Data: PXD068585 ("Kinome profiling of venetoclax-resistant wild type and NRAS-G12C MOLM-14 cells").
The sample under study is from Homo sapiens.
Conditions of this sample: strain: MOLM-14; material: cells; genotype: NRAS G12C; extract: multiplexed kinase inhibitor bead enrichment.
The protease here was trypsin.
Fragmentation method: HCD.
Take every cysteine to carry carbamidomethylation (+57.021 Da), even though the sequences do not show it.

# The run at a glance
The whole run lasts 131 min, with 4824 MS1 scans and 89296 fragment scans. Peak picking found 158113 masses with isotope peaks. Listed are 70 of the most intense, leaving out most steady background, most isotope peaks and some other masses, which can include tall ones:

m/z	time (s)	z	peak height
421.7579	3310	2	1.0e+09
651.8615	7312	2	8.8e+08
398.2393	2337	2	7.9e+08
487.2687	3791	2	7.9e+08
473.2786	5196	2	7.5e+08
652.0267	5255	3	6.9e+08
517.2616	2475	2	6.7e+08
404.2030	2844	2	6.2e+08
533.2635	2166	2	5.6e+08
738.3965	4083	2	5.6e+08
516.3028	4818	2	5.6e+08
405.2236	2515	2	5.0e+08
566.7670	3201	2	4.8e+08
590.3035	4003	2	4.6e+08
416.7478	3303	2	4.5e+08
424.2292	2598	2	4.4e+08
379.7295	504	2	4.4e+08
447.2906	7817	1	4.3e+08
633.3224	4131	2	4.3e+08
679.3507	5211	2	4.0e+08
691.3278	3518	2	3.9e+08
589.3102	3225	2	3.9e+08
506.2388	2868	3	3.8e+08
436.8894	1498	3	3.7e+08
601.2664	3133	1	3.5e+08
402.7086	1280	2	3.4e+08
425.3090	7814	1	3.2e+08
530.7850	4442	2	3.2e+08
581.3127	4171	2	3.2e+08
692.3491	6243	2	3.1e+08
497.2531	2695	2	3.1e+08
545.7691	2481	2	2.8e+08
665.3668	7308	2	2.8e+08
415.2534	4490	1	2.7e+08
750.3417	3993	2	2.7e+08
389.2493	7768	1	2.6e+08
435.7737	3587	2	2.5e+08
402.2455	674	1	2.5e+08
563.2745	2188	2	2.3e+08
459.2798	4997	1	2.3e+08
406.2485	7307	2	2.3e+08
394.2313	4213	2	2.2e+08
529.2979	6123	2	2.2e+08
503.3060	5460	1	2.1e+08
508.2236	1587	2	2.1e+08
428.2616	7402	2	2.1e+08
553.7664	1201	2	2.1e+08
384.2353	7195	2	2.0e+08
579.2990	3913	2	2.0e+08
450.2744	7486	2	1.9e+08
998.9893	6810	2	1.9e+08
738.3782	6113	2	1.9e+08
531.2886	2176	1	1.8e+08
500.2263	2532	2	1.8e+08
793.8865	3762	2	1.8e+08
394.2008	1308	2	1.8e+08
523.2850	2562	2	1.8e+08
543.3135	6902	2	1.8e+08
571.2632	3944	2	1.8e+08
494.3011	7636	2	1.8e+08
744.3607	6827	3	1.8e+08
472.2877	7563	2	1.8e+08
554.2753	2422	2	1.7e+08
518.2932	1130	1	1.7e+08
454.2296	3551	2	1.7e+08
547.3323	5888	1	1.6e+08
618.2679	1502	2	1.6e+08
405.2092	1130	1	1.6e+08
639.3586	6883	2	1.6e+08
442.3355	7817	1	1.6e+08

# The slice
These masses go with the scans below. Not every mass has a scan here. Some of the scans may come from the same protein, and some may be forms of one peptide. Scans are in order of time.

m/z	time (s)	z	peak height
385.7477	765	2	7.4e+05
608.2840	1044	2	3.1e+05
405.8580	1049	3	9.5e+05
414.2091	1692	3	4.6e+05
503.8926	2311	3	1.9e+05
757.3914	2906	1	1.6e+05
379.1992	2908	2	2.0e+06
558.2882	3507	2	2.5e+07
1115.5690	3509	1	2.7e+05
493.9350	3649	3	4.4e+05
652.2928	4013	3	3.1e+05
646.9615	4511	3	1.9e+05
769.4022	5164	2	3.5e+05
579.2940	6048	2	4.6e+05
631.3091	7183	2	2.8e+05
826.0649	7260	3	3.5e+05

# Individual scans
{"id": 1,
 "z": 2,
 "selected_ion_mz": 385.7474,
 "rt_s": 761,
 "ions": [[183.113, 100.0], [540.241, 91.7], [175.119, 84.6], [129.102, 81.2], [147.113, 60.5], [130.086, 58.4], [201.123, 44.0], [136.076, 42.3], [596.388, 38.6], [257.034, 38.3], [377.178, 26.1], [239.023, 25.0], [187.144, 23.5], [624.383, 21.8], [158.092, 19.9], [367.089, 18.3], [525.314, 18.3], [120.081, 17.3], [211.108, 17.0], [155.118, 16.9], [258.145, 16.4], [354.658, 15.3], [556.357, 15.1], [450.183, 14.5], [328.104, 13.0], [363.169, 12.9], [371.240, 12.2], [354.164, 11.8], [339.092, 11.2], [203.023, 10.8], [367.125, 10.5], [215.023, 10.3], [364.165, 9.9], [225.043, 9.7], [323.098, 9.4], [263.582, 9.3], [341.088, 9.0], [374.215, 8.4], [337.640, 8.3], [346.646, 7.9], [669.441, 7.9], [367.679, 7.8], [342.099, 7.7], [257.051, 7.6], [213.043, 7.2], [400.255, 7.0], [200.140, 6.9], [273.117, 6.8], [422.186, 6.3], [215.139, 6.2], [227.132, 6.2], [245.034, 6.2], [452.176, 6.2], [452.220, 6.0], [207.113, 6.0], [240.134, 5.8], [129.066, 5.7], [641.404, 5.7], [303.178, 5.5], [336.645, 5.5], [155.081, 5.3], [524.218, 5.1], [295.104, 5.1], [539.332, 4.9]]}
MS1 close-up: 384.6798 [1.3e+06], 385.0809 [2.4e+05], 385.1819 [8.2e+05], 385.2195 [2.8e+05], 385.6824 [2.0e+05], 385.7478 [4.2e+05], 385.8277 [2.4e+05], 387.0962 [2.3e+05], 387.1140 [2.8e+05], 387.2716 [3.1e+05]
Peak annotations:
175.119	y1
371.240	y3
200.140	b2
400.255	b4
158.092	y1-NH3
624.383	y6-H2O
183.113	b2-NH3
Peptide call: KALSPVR
How sure: 65%
Could also be: anything else 35%
From: DNA-binding protein inhibitor ID-3 (ID3, Q02535), if the peptide is right

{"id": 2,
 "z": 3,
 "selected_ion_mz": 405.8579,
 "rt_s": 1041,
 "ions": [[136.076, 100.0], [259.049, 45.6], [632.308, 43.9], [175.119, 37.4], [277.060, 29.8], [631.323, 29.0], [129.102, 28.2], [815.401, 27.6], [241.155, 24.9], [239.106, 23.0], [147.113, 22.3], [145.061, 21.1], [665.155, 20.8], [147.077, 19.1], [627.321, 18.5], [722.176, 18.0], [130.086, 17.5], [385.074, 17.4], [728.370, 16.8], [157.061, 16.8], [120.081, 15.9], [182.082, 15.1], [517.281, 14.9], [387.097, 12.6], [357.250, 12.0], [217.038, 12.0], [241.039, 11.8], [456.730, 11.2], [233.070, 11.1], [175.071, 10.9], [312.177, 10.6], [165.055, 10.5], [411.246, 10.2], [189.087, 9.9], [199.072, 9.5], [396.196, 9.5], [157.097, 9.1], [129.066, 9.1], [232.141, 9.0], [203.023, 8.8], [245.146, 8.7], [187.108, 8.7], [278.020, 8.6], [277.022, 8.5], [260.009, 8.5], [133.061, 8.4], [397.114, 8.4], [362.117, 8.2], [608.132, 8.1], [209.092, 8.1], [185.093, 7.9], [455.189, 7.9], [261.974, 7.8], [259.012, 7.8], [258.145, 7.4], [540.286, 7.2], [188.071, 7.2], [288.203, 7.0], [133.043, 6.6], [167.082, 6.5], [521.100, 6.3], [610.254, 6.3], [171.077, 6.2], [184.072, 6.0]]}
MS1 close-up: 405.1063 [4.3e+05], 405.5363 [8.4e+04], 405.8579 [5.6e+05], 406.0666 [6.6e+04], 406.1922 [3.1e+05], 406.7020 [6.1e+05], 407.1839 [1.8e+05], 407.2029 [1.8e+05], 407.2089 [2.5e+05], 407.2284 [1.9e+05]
Peak annotations:
175.119	y1
312.177	y2
411.246	y3
540.286	y4
627.321	y5
728.370	y6
815.401	y7
456.730	y8(2+)
175.071	b2
157.061	b2-H2O
147.077	a2
Peptide call: SSEPSTSEVHR
How sure: 99%
Could also be: -
From: Isoform 3 of Tyrosine-protein kinase Fer (FER, P16591-3)

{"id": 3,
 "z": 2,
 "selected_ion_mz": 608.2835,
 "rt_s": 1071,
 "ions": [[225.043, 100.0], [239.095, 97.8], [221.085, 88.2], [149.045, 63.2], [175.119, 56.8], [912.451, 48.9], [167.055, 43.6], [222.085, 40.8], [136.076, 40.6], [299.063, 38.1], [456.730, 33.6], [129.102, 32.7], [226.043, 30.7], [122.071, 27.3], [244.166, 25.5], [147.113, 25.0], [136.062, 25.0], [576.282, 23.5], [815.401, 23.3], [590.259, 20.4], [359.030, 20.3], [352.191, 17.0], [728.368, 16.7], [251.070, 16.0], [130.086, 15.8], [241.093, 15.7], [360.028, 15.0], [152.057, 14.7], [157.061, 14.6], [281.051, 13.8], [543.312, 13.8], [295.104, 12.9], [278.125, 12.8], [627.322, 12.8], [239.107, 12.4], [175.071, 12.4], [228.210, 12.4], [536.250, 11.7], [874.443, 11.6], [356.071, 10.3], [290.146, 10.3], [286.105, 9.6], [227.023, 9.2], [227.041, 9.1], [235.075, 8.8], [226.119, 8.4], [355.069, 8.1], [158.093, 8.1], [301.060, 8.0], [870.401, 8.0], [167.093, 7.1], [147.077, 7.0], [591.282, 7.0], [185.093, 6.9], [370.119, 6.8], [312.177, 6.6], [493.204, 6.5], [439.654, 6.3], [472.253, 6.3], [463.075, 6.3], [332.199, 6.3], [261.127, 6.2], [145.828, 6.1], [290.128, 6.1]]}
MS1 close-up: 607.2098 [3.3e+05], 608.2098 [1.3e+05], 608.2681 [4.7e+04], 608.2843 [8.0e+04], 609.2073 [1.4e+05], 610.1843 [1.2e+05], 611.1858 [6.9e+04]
The same neutral mass as scan 2, in a different charge state. Shared peaks include that scan's b2, y1, y2, y5, y6, y7 and y8(2+).
Peak annotations:
175.119	y1
312.177	y2
627.322	y5
728.368	y6
815.401	y7
912.451	y8
456.730	y8(2+)
175.071	b2
158.093	y1-NH3
157.061	b2-H2O
286.105	b3-H2O
147.077	a2
Peptide call: SSEPSTSEVHR
How sure: 99%
Could also be: -
From: Isoform 3 of Tyrosine-protein kinase Fer (FER, P16591-3)

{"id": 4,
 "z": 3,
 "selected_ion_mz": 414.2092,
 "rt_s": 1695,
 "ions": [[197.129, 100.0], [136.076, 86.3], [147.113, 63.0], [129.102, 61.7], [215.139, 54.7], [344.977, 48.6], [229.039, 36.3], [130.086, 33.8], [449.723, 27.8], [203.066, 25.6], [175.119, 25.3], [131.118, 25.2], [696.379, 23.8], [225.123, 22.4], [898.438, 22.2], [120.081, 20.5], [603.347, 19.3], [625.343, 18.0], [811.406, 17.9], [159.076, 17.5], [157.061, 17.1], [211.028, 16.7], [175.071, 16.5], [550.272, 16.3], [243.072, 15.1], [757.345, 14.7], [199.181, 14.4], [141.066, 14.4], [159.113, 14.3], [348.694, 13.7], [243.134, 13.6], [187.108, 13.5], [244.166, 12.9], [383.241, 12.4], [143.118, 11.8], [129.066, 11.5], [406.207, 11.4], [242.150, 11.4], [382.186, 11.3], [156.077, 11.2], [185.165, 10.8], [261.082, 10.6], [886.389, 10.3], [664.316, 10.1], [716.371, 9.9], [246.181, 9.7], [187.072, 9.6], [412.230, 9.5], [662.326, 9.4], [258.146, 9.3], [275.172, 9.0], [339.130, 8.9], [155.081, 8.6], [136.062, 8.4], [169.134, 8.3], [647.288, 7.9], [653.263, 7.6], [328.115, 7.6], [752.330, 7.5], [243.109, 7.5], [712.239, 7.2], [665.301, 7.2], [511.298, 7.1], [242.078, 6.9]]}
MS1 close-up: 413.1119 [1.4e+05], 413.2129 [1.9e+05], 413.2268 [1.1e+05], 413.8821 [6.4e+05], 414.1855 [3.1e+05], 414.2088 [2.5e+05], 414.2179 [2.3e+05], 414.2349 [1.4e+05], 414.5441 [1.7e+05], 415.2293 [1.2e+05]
Peak annotations:
147.113	y1
275.172	y2
412.230	y3
757.345	y6
886.389	y7
242.150	b2
129.102	y1-H2O
130.086	y1-NH3
258.146	y2-NH3
225.123	b2-NH3
Peptide call: LQLEETDHQK
How sure: 80%
Could also be: anything else 20%
From: Plectin (PLEC, Q15149), if the peptide is right
Another precursor seems to contribute: ELVSDANQHVK (3+), giving b2 243.134, y2 246.181, y3 383.241, y4 511.298, y5 625.343, y6 696.379, y7 811.406, y8 898.438

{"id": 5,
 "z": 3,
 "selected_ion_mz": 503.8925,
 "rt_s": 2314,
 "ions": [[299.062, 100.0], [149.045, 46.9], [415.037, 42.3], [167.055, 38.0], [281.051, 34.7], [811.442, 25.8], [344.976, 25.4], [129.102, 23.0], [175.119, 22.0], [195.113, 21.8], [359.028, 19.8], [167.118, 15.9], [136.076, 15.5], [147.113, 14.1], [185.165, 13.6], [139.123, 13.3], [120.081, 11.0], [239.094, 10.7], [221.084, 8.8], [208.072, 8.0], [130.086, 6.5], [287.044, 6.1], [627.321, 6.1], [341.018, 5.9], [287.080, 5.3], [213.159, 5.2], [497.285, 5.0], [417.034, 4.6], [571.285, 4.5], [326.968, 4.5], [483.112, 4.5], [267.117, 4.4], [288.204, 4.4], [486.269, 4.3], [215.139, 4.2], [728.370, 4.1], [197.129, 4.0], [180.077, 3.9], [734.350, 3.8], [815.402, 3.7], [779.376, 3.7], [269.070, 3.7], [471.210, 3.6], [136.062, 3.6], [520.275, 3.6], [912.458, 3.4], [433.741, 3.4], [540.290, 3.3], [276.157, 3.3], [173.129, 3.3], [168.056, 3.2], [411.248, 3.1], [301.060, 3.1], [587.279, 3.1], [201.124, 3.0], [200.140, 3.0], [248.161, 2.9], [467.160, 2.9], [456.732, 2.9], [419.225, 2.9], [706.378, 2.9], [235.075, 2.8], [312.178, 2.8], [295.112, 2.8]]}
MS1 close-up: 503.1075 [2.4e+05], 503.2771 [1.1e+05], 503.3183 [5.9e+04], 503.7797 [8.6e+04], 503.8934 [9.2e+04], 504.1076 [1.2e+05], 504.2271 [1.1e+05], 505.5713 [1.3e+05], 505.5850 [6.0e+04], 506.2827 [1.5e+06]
Compared with scan 3, this peptide measures about 294.10 Da heavier. Recurring here: scan 3's y1, y2, y5, y6, y7, y8 and y8(2+).
Peak annotations:
175.119	y1
312.178	y2
411.248	y3
540.290	y4
627.321	y5
728.370	y6
815.402	y7
912.458	y8
456.732	y8(2+)
295.112	b2
267.117	a2
120.081	Imm-F
Peptide call: M[Oxidation]FSSEPSTSEVHR
How sure: 90%
Could also be: -
From: Isoform 3 of Tyrosine-protein kinase Fer (FER, P16591-3)

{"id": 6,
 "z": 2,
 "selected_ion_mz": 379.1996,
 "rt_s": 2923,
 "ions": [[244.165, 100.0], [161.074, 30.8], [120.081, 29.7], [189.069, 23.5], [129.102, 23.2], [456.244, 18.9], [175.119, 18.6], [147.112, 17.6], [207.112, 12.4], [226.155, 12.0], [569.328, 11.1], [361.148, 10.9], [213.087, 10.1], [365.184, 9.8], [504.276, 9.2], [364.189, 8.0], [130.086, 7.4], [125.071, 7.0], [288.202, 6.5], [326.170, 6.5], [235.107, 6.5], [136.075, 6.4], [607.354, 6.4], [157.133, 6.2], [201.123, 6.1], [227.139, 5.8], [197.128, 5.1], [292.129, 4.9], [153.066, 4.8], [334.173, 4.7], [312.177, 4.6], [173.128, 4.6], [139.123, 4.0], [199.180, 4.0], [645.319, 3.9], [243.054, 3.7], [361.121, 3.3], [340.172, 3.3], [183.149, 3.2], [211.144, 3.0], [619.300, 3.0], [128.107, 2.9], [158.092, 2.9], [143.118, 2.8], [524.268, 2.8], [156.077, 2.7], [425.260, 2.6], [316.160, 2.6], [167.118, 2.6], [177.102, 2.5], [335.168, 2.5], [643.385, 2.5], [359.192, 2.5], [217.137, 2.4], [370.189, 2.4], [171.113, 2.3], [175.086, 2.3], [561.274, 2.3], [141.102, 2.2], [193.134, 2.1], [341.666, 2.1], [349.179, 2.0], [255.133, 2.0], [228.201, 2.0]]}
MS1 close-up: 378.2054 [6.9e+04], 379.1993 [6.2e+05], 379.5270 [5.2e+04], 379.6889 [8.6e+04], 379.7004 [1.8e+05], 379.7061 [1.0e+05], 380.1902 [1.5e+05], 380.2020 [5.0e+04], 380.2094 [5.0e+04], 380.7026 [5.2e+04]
Peak annotations:
147.112	y1
244.165	y2
359.192	y3
456.244	y4
569.328	y5
189.069	b2
129.102	y1-H2O
130.086	y1-NH3
226.155	y2-H2O
227.139	y2-NH3
161.074	a2
183.149	internal-LP-CO
211.144	internal-LP
213.087	internal-PD
326.170	internal-LPD
Peptide call: GMLPDPK
How sure: 99%
Could also be: -
From: ADP/ATP translocase 2 (SLC25A5, P05141) (or a close relative)

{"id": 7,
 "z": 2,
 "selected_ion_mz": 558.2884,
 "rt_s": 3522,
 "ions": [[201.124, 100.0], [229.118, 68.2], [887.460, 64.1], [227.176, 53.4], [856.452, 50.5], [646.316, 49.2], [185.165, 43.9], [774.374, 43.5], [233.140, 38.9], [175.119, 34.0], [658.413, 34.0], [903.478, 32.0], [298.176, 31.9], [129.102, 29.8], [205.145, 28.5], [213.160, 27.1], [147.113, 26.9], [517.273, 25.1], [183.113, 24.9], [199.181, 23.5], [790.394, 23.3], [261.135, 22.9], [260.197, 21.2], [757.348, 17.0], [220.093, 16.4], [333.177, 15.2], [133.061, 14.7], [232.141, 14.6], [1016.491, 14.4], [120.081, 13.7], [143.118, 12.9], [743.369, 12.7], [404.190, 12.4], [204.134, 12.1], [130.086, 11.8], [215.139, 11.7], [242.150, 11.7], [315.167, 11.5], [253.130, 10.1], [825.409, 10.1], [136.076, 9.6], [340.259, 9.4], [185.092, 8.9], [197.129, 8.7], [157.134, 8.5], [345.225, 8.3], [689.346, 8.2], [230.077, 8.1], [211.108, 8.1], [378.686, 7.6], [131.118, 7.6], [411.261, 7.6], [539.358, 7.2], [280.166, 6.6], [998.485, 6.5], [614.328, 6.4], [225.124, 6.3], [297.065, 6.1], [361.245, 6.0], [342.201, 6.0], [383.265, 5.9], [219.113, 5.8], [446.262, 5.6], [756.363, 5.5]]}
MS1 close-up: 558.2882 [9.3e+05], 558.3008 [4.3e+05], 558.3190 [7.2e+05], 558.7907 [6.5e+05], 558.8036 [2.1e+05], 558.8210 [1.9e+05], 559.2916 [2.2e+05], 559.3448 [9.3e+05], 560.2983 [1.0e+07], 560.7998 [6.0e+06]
Peak annotations:
175.119	y1
404.190	y3
517.273	y4
646.316	y5
774.374	y6
887.460	y7
229.118	b2
342.201	b3
756.363	y6-H2O
757.348	y6-NH3
378.686	y6-H2O(2+)
998.485	y8-H2O
211.108	b2-H2O
201.124	a2
Peptide call: VELQELNDR
How sure: 99%
Could also be: -
From: Vimentin (VIM, P08670) (or a close relative)

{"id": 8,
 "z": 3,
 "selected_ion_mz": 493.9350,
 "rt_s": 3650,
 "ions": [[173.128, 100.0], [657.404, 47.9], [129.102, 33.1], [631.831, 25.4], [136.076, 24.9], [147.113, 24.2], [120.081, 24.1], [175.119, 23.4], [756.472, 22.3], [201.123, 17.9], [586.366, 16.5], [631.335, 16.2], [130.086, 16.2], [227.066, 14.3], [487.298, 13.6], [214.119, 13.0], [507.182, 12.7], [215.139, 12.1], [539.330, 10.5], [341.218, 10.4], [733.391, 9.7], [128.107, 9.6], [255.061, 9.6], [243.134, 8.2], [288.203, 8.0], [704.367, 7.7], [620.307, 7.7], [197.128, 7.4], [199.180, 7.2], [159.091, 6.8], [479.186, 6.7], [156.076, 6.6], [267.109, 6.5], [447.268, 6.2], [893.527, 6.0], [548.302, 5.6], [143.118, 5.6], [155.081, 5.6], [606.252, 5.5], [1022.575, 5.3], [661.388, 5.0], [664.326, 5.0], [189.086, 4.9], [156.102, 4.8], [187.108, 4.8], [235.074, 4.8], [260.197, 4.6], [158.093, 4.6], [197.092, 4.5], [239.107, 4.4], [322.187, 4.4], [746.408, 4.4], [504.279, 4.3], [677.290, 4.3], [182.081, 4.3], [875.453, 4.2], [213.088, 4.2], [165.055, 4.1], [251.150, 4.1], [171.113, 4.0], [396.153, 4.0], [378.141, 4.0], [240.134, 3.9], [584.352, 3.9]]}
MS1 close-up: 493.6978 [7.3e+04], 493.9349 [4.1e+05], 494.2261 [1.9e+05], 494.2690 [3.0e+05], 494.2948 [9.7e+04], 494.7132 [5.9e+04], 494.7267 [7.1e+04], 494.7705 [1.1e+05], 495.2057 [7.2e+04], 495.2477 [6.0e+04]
Peak annotations:
175.119	y1
288.203	y2
487.298	y4
586.366	y5
657.404	y6
756.472	y7
893.527	y8
447.268	y8(2+)
1022.575	y9
201.123	b2
158.093	y1-NH3
631.335	y11-H2O(2+)
631.831	y11-NH3(2+)
173.128	a2
143.118	internal-VA-CO
171.113	internal-VA
267.109	internal-EH
341.218	internal-VAVA
378.141	internal-EEH-H2O
396.153	internal-EEH
Peptide call: SLQEEHVAVAQLR
How sure: 99%
Could also be: -
From: Plectin (PLEC, Q15149)

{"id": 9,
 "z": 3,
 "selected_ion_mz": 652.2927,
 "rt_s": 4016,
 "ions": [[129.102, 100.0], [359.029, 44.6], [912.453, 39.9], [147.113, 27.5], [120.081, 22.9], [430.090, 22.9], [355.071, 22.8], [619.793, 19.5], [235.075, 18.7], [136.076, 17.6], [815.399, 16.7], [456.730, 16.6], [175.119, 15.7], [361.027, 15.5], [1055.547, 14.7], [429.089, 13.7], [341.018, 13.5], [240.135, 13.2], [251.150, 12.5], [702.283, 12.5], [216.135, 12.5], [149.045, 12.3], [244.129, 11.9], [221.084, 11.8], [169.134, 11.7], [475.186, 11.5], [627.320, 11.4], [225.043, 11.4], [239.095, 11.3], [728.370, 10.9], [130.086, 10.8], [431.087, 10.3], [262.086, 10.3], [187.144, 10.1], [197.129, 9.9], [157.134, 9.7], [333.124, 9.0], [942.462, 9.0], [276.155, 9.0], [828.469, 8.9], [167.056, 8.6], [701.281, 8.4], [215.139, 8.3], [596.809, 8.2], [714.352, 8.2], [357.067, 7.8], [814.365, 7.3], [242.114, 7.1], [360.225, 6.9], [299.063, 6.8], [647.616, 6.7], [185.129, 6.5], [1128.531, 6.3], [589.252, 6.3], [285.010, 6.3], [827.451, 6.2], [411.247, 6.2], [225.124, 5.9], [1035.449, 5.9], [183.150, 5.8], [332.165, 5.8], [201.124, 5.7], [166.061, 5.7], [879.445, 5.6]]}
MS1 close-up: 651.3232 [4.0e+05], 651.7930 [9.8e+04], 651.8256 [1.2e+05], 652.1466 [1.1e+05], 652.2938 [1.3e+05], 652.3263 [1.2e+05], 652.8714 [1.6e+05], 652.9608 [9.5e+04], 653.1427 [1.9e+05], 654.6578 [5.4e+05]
Against scan 5, the neutral mass is about 445.20 Da heavier. The peaks in common include that scan's y1, y3, y5, y6, y7, y8 and y8(2+).
Peak annotations:
175.119	y1
411.247	y3
627.320	y5
728.370	y6
815.399	y7
912.453	y8
456.730	y8(2+)
1128.531	y10
262.086	b2
333.124	b3
120.081	Imm-F
Peptide call: TCALM[Oxidation]FSSEPSTSEVHR
How sure: 99%
Could also be: -
From: Isoform 3 of Tyrosine-protein kinase Fer (FER, P16591-3)

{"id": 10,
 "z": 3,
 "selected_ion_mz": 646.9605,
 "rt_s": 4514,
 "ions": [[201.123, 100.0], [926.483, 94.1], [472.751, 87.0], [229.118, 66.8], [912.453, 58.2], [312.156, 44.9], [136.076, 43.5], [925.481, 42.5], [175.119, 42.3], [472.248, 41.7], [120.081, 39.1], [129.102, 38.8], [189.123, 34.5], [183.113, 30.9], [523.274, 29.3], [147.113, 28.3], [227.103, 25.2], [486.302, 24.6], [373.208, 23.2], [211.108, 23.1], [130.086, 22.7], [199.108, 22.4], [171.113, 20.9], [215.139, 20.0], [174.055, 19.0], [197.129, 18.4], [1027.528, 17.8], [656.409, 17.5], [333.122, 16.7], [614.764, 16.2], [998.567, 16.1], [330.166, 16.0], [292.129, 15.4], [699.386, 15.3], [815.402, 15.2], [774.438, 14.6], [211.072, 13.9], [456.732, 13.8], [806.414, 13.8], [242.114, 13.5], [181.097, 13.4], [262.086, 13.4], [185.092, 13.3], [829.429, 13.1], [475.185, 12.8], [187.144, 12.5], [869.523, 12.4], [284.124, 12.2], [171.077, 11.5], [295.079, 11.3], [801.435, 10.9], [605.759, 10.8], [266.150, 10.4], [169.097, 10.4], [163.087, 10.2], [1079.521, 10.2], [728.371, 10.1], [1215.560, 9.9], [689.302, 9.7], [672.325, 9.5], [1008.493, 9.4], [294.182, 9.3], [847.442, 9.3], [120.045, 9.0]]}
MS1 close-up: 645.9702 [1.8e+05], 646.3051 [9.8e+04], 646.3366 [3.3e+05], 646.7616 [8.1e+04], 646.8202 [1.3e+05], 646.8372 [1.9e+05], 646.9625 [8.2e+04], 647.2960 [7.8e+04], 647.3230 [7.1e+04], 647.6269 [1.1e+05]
Compared with scan 9, this peptide measures about 16.00 Da lighter. The peaks in common include scan 9's b2, b3, y1, y6, y7, y8 and y8(2+).
Peak annotations:
175.119	y1
728.371	y6
815.402	y7
912.453	y8
456.732	y8(2+)
1215.560	y11
262.086	b2
333.122	b3
120.081	Imm-F
Peptide call: TCALMFSSEPSTSEVHR
How sure: 90%
Could also be: -
From: Isoform 3 of Tyrosine-protein kinase Fer (FER, P16591-3)

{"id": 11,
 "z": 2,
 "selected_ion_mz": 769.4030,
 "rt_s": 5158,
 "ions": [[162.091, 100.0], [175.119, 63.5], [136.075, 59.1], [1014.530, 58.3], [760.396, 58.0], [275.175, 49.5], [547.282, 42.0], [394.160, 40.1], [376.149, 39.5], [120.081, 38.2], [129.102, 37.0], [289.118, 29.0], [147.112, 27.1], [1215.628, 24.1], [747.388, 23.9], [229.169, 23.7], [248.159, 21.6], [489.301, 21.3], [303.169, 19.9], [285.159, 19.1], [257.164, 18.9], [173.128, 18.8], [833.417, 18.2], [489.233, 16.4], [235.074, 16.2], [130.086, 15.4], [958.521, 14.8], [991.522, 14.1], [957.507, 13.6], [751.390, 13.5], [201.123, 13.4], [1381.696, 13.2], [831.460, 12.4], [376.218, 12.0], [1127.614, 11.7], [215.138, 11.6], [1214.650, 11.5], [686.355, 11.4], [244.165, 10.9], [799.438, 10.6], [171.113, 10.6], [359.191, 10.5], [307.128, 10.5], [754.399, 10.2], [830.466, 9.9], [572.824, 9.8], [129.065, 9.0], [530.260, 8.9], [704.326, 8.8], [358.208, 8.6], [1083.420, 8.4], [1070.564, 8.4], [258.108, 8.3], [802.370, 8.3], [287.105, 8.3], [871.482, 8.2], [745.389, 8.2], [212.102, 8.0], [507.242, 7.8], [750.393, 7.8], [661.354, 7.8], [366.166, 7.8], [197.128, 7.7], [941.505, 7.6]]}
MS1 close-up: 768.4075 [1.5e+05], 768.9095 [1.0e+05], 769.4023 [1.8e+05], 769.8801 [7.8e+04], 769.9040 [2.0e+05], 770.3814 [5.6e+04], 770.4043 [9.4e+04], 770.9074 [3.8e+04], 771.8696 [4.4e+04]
Peak annotations:
175.119	y1
547.282	y5
572.824	y11(2+)
307.128	b2
394.160	b3
507.242	b4
991.522	b9
530.260	y5-NH3
686.355	y6-NH3
799.438	y7-NH3
957.507	y9-NH3
1014.530	y10-NH3
1127.614	y11-NH3
1214.650	y12-NH3
289.118	b2-H2O
376.149	b3-H2O
489.233	b4-H2O
704.326	b7-H2O
1070.564	b10-H2O
366.166	a3
760.396	parent-H2O(2+)
171.113	internal-LG
173.128	internal-SL-CO
201.123	internal-SL
136.075	Imm-Y
Peptide call: [Acetyl]-TYSLGSALRPSTSR
How sure: 40%
Could also be: anything else 60%
From: Vimentin (VIM, P08670), if the peptide is right

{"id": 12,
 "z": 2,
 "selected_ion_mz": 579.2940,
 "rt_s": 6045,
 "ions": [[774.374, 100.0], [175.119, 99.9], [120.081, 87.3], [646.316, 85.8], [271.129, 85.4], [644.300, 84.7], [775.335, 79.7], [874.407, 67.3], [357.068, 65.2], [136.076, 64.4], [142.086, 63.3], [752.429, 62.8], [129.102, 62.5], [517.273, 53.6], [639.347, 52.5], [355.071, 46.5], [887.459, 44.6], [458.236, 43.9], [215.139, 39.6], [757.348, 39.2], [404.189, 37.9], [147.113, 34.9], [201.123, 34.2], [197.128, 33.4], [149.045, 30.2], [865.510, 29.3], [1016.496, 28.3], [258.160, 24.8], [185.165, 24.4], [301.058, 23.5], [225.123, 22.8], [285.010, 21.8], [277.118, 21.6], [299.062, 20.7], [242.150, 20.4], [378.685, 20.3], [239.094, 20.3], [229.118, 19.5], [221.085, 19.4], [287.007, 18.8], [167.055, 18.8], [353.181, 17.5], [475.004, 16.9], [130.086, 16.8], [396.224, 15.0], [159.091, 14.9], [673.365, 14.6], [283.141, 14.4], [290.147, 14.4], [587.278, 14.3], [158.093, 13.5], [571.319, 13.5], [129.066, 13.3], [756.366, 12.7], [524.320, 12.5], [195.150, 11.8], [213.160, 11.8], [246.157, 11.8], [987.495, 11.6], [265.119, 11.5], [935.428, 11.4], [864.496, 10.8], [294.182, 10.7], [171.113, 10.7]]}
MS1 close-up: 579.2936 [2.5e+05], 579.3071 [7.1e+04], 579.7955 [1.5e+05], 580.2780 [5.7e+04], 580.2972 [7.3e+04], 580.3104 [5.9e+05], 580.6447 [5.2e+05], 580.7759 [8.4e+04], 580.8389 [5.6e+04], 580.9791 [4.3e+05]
Relative to scan 7, the neutral mass is about 42.01 Da heavier. Recurring here: scan 7's y1, y3, y4, y5, y6 and y7. Moved by the same mass: that scan's b2 to 271.129.
Peak annotations:
175.119	y1
290.147	y2
404.189	y3
517.273	y4
646.316	y5
774.374	y6
887.459	y7
1016.496	y8
142.086	b1
271.129	b2
158.093	y1-NH3
756.366	y6-H2O
757.348	y6-NH3
378.685	y6-H2O(2+)
Peptide call: [Acetyl]-VELQELNDR
How sure: 90%
Could also be: -
From: Vimentin (VIM, P08670) (or a close relative)

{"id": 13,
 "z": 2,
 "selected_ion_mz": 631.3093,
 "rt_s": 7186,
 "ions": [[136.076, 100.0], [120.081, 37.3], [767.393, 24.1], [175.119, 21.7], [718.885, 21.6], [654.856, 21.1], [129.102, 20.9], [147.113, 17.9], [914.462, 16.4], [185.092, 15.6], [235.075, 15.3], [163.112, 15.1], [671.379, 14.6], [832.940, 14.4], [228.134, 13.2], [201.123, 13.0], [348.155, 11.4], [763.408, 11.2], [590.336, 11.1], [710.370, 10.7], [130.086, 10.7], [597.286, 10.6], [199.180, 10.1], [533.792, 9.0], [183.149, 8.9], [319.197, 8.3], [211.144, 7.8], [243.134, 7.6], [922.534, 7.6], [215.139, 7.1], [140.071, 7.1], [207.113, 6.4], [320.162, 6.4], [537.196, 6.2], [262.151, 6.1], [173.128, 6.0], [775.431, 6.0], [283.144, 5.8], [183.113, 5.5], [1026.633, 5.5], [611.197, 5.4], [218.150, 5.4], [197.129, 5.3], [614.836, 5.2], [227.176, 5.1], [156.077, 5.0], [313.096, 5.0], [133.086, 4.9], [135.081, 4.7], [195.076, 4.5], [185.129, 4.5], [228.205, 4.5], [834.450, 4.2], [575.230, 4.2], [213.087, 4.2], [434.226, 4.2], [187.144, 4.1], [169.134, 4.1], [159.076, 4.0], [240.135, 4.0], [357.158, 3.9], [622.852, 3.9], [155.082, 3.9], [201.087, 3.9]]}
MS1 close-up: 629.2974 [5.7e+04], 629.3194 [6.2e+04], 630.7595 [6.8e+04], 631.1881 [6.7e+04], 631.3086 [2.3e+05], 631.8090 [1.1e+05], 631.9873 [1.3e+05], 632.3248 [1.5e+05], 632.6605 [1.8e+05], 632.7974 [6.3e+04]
Peak annotations:
147.113	y1
218.150	y2
319.197	y3
434.226	y4
597.286	y5
710.370	y6
767.393	y7
914.462	y8
185.092	b2
348.155	b3
129.102	y1-H2O
130.086	y1-NH3
201.123	y2-NH3
320.162	a3
120.081	Imm-F
136.076	Imm-Y
Peptide call: [Acetyl]-AAYFGIYDTAK
How sure: 85%
Could also be: anything else 15%
From: ADP/ATP translocase 2 (SLC25A5, P05141)

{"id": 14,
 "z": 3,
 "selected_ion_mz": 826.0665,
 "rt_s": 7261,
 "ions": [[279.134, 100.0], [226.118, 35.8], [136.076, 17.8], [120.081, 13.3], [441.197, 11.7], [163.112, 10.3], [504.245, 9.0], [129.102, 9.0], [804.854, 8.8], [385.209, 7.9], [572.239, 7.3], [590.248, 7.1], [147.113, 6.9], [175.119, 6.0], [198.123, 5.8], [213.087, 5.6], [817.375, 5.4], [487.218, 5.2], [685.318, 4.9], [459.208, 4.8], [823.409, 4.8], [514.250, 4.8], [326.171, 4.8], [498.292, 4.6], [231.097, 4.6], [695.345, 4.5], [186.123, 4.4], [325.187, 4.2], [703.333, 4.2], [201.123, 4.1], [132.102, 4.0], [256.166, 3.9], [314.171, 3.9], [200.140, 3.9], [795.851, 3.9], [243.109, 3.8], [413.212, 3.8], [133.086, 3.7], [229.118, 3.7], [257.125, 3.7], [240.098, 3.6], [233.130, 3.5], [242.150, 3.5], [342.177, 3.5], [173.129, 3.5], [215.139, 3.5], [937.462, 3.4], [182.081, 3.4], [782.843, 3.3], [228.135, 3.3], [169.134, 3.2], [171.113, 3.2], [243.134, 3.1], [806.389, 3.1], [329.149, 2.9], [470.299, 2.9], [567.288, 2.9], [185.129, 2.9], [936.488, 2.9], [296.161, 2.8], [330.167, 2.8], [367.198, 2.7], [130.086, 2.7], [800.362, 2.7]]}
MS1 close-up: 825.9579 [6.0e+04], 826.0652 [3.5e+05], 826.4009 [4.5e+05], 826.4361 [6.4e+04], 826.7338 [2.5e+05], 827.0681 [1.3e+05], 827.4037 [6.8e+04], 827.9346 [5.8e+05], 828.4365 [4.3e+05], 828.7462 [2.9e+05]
Peak annotations:
175.119	y1
504.245	y4
257.125	b2
487.218	y4-NH3
240.098	b2-NH3
Peptide call: QQQQMEQERQRLVASMEEAR as its M+1 isotope
How sure: 35%
Could also be: anything else 65%
From: Plectin (PLEC, Q15149), if the peptide is right

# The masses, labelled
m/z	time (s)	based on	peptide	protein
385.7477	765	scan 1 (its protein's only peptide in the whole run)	KALSPVR (uncertain)	ID3, if the peptide is right (rests on one peptide)
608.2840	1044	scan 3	SSEPSTSEVHR	FER
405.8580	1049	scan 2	SSEPSTSEVHR	FER
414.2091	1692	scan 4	LQLEETDHQK (uncertain)	PLEC, if the peptide is right
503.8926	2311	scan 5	M[Oxidation]FSSEPSTSEVHR	FER
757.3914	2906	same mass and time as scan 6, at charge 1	GMLPDPK	SLC25A5 (or a close relative)
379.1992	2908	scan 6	GMLPDPK	SLC25A5 (or a close relative)
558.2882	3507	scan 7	VELQELNDR	VIM (or a close relative)
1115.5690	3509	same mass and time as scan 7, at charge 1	VELQELNDR	VIM (or a close relative)
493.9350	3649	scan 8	SLQEEHVAVAQLR	PLEC
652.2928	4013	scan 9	TCALM[Oxidation]FSSEPSTSEVHR	FER
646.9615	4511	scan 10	TCALMFSSEPSTSEVHR	FER
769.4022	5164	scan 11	[Acetyl]-TYSLGSALRPSTSR (only a guess)	VIM, if the peptide is right
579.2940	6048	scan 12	[Acetyl]-VELQELNDR	VIM (or a close relative)
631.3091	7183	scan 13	[Acetyl]-AAYFGIYDTAK	SLC25A5
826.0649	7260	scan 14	QQQQMEQERQRLVASMEEAR as its M+1 isotope (only a guess)	PLEC, if the peptide is right

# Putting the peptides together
- Scans 2, 3, 5, 9 and 10: 3 peptides of Isoform 3 of Tyrosine-protein kinase Fer (FER, P16591-3). These scans cover residues 25-41 of its 453 residues.
- Scans 6 and 13: 2 peptides of ADP/ATP translocase 2 (SLC25A5, P05141). These scans cover residues 189-206 of its 298 residues. 1 of the peptides could also come from a close relative.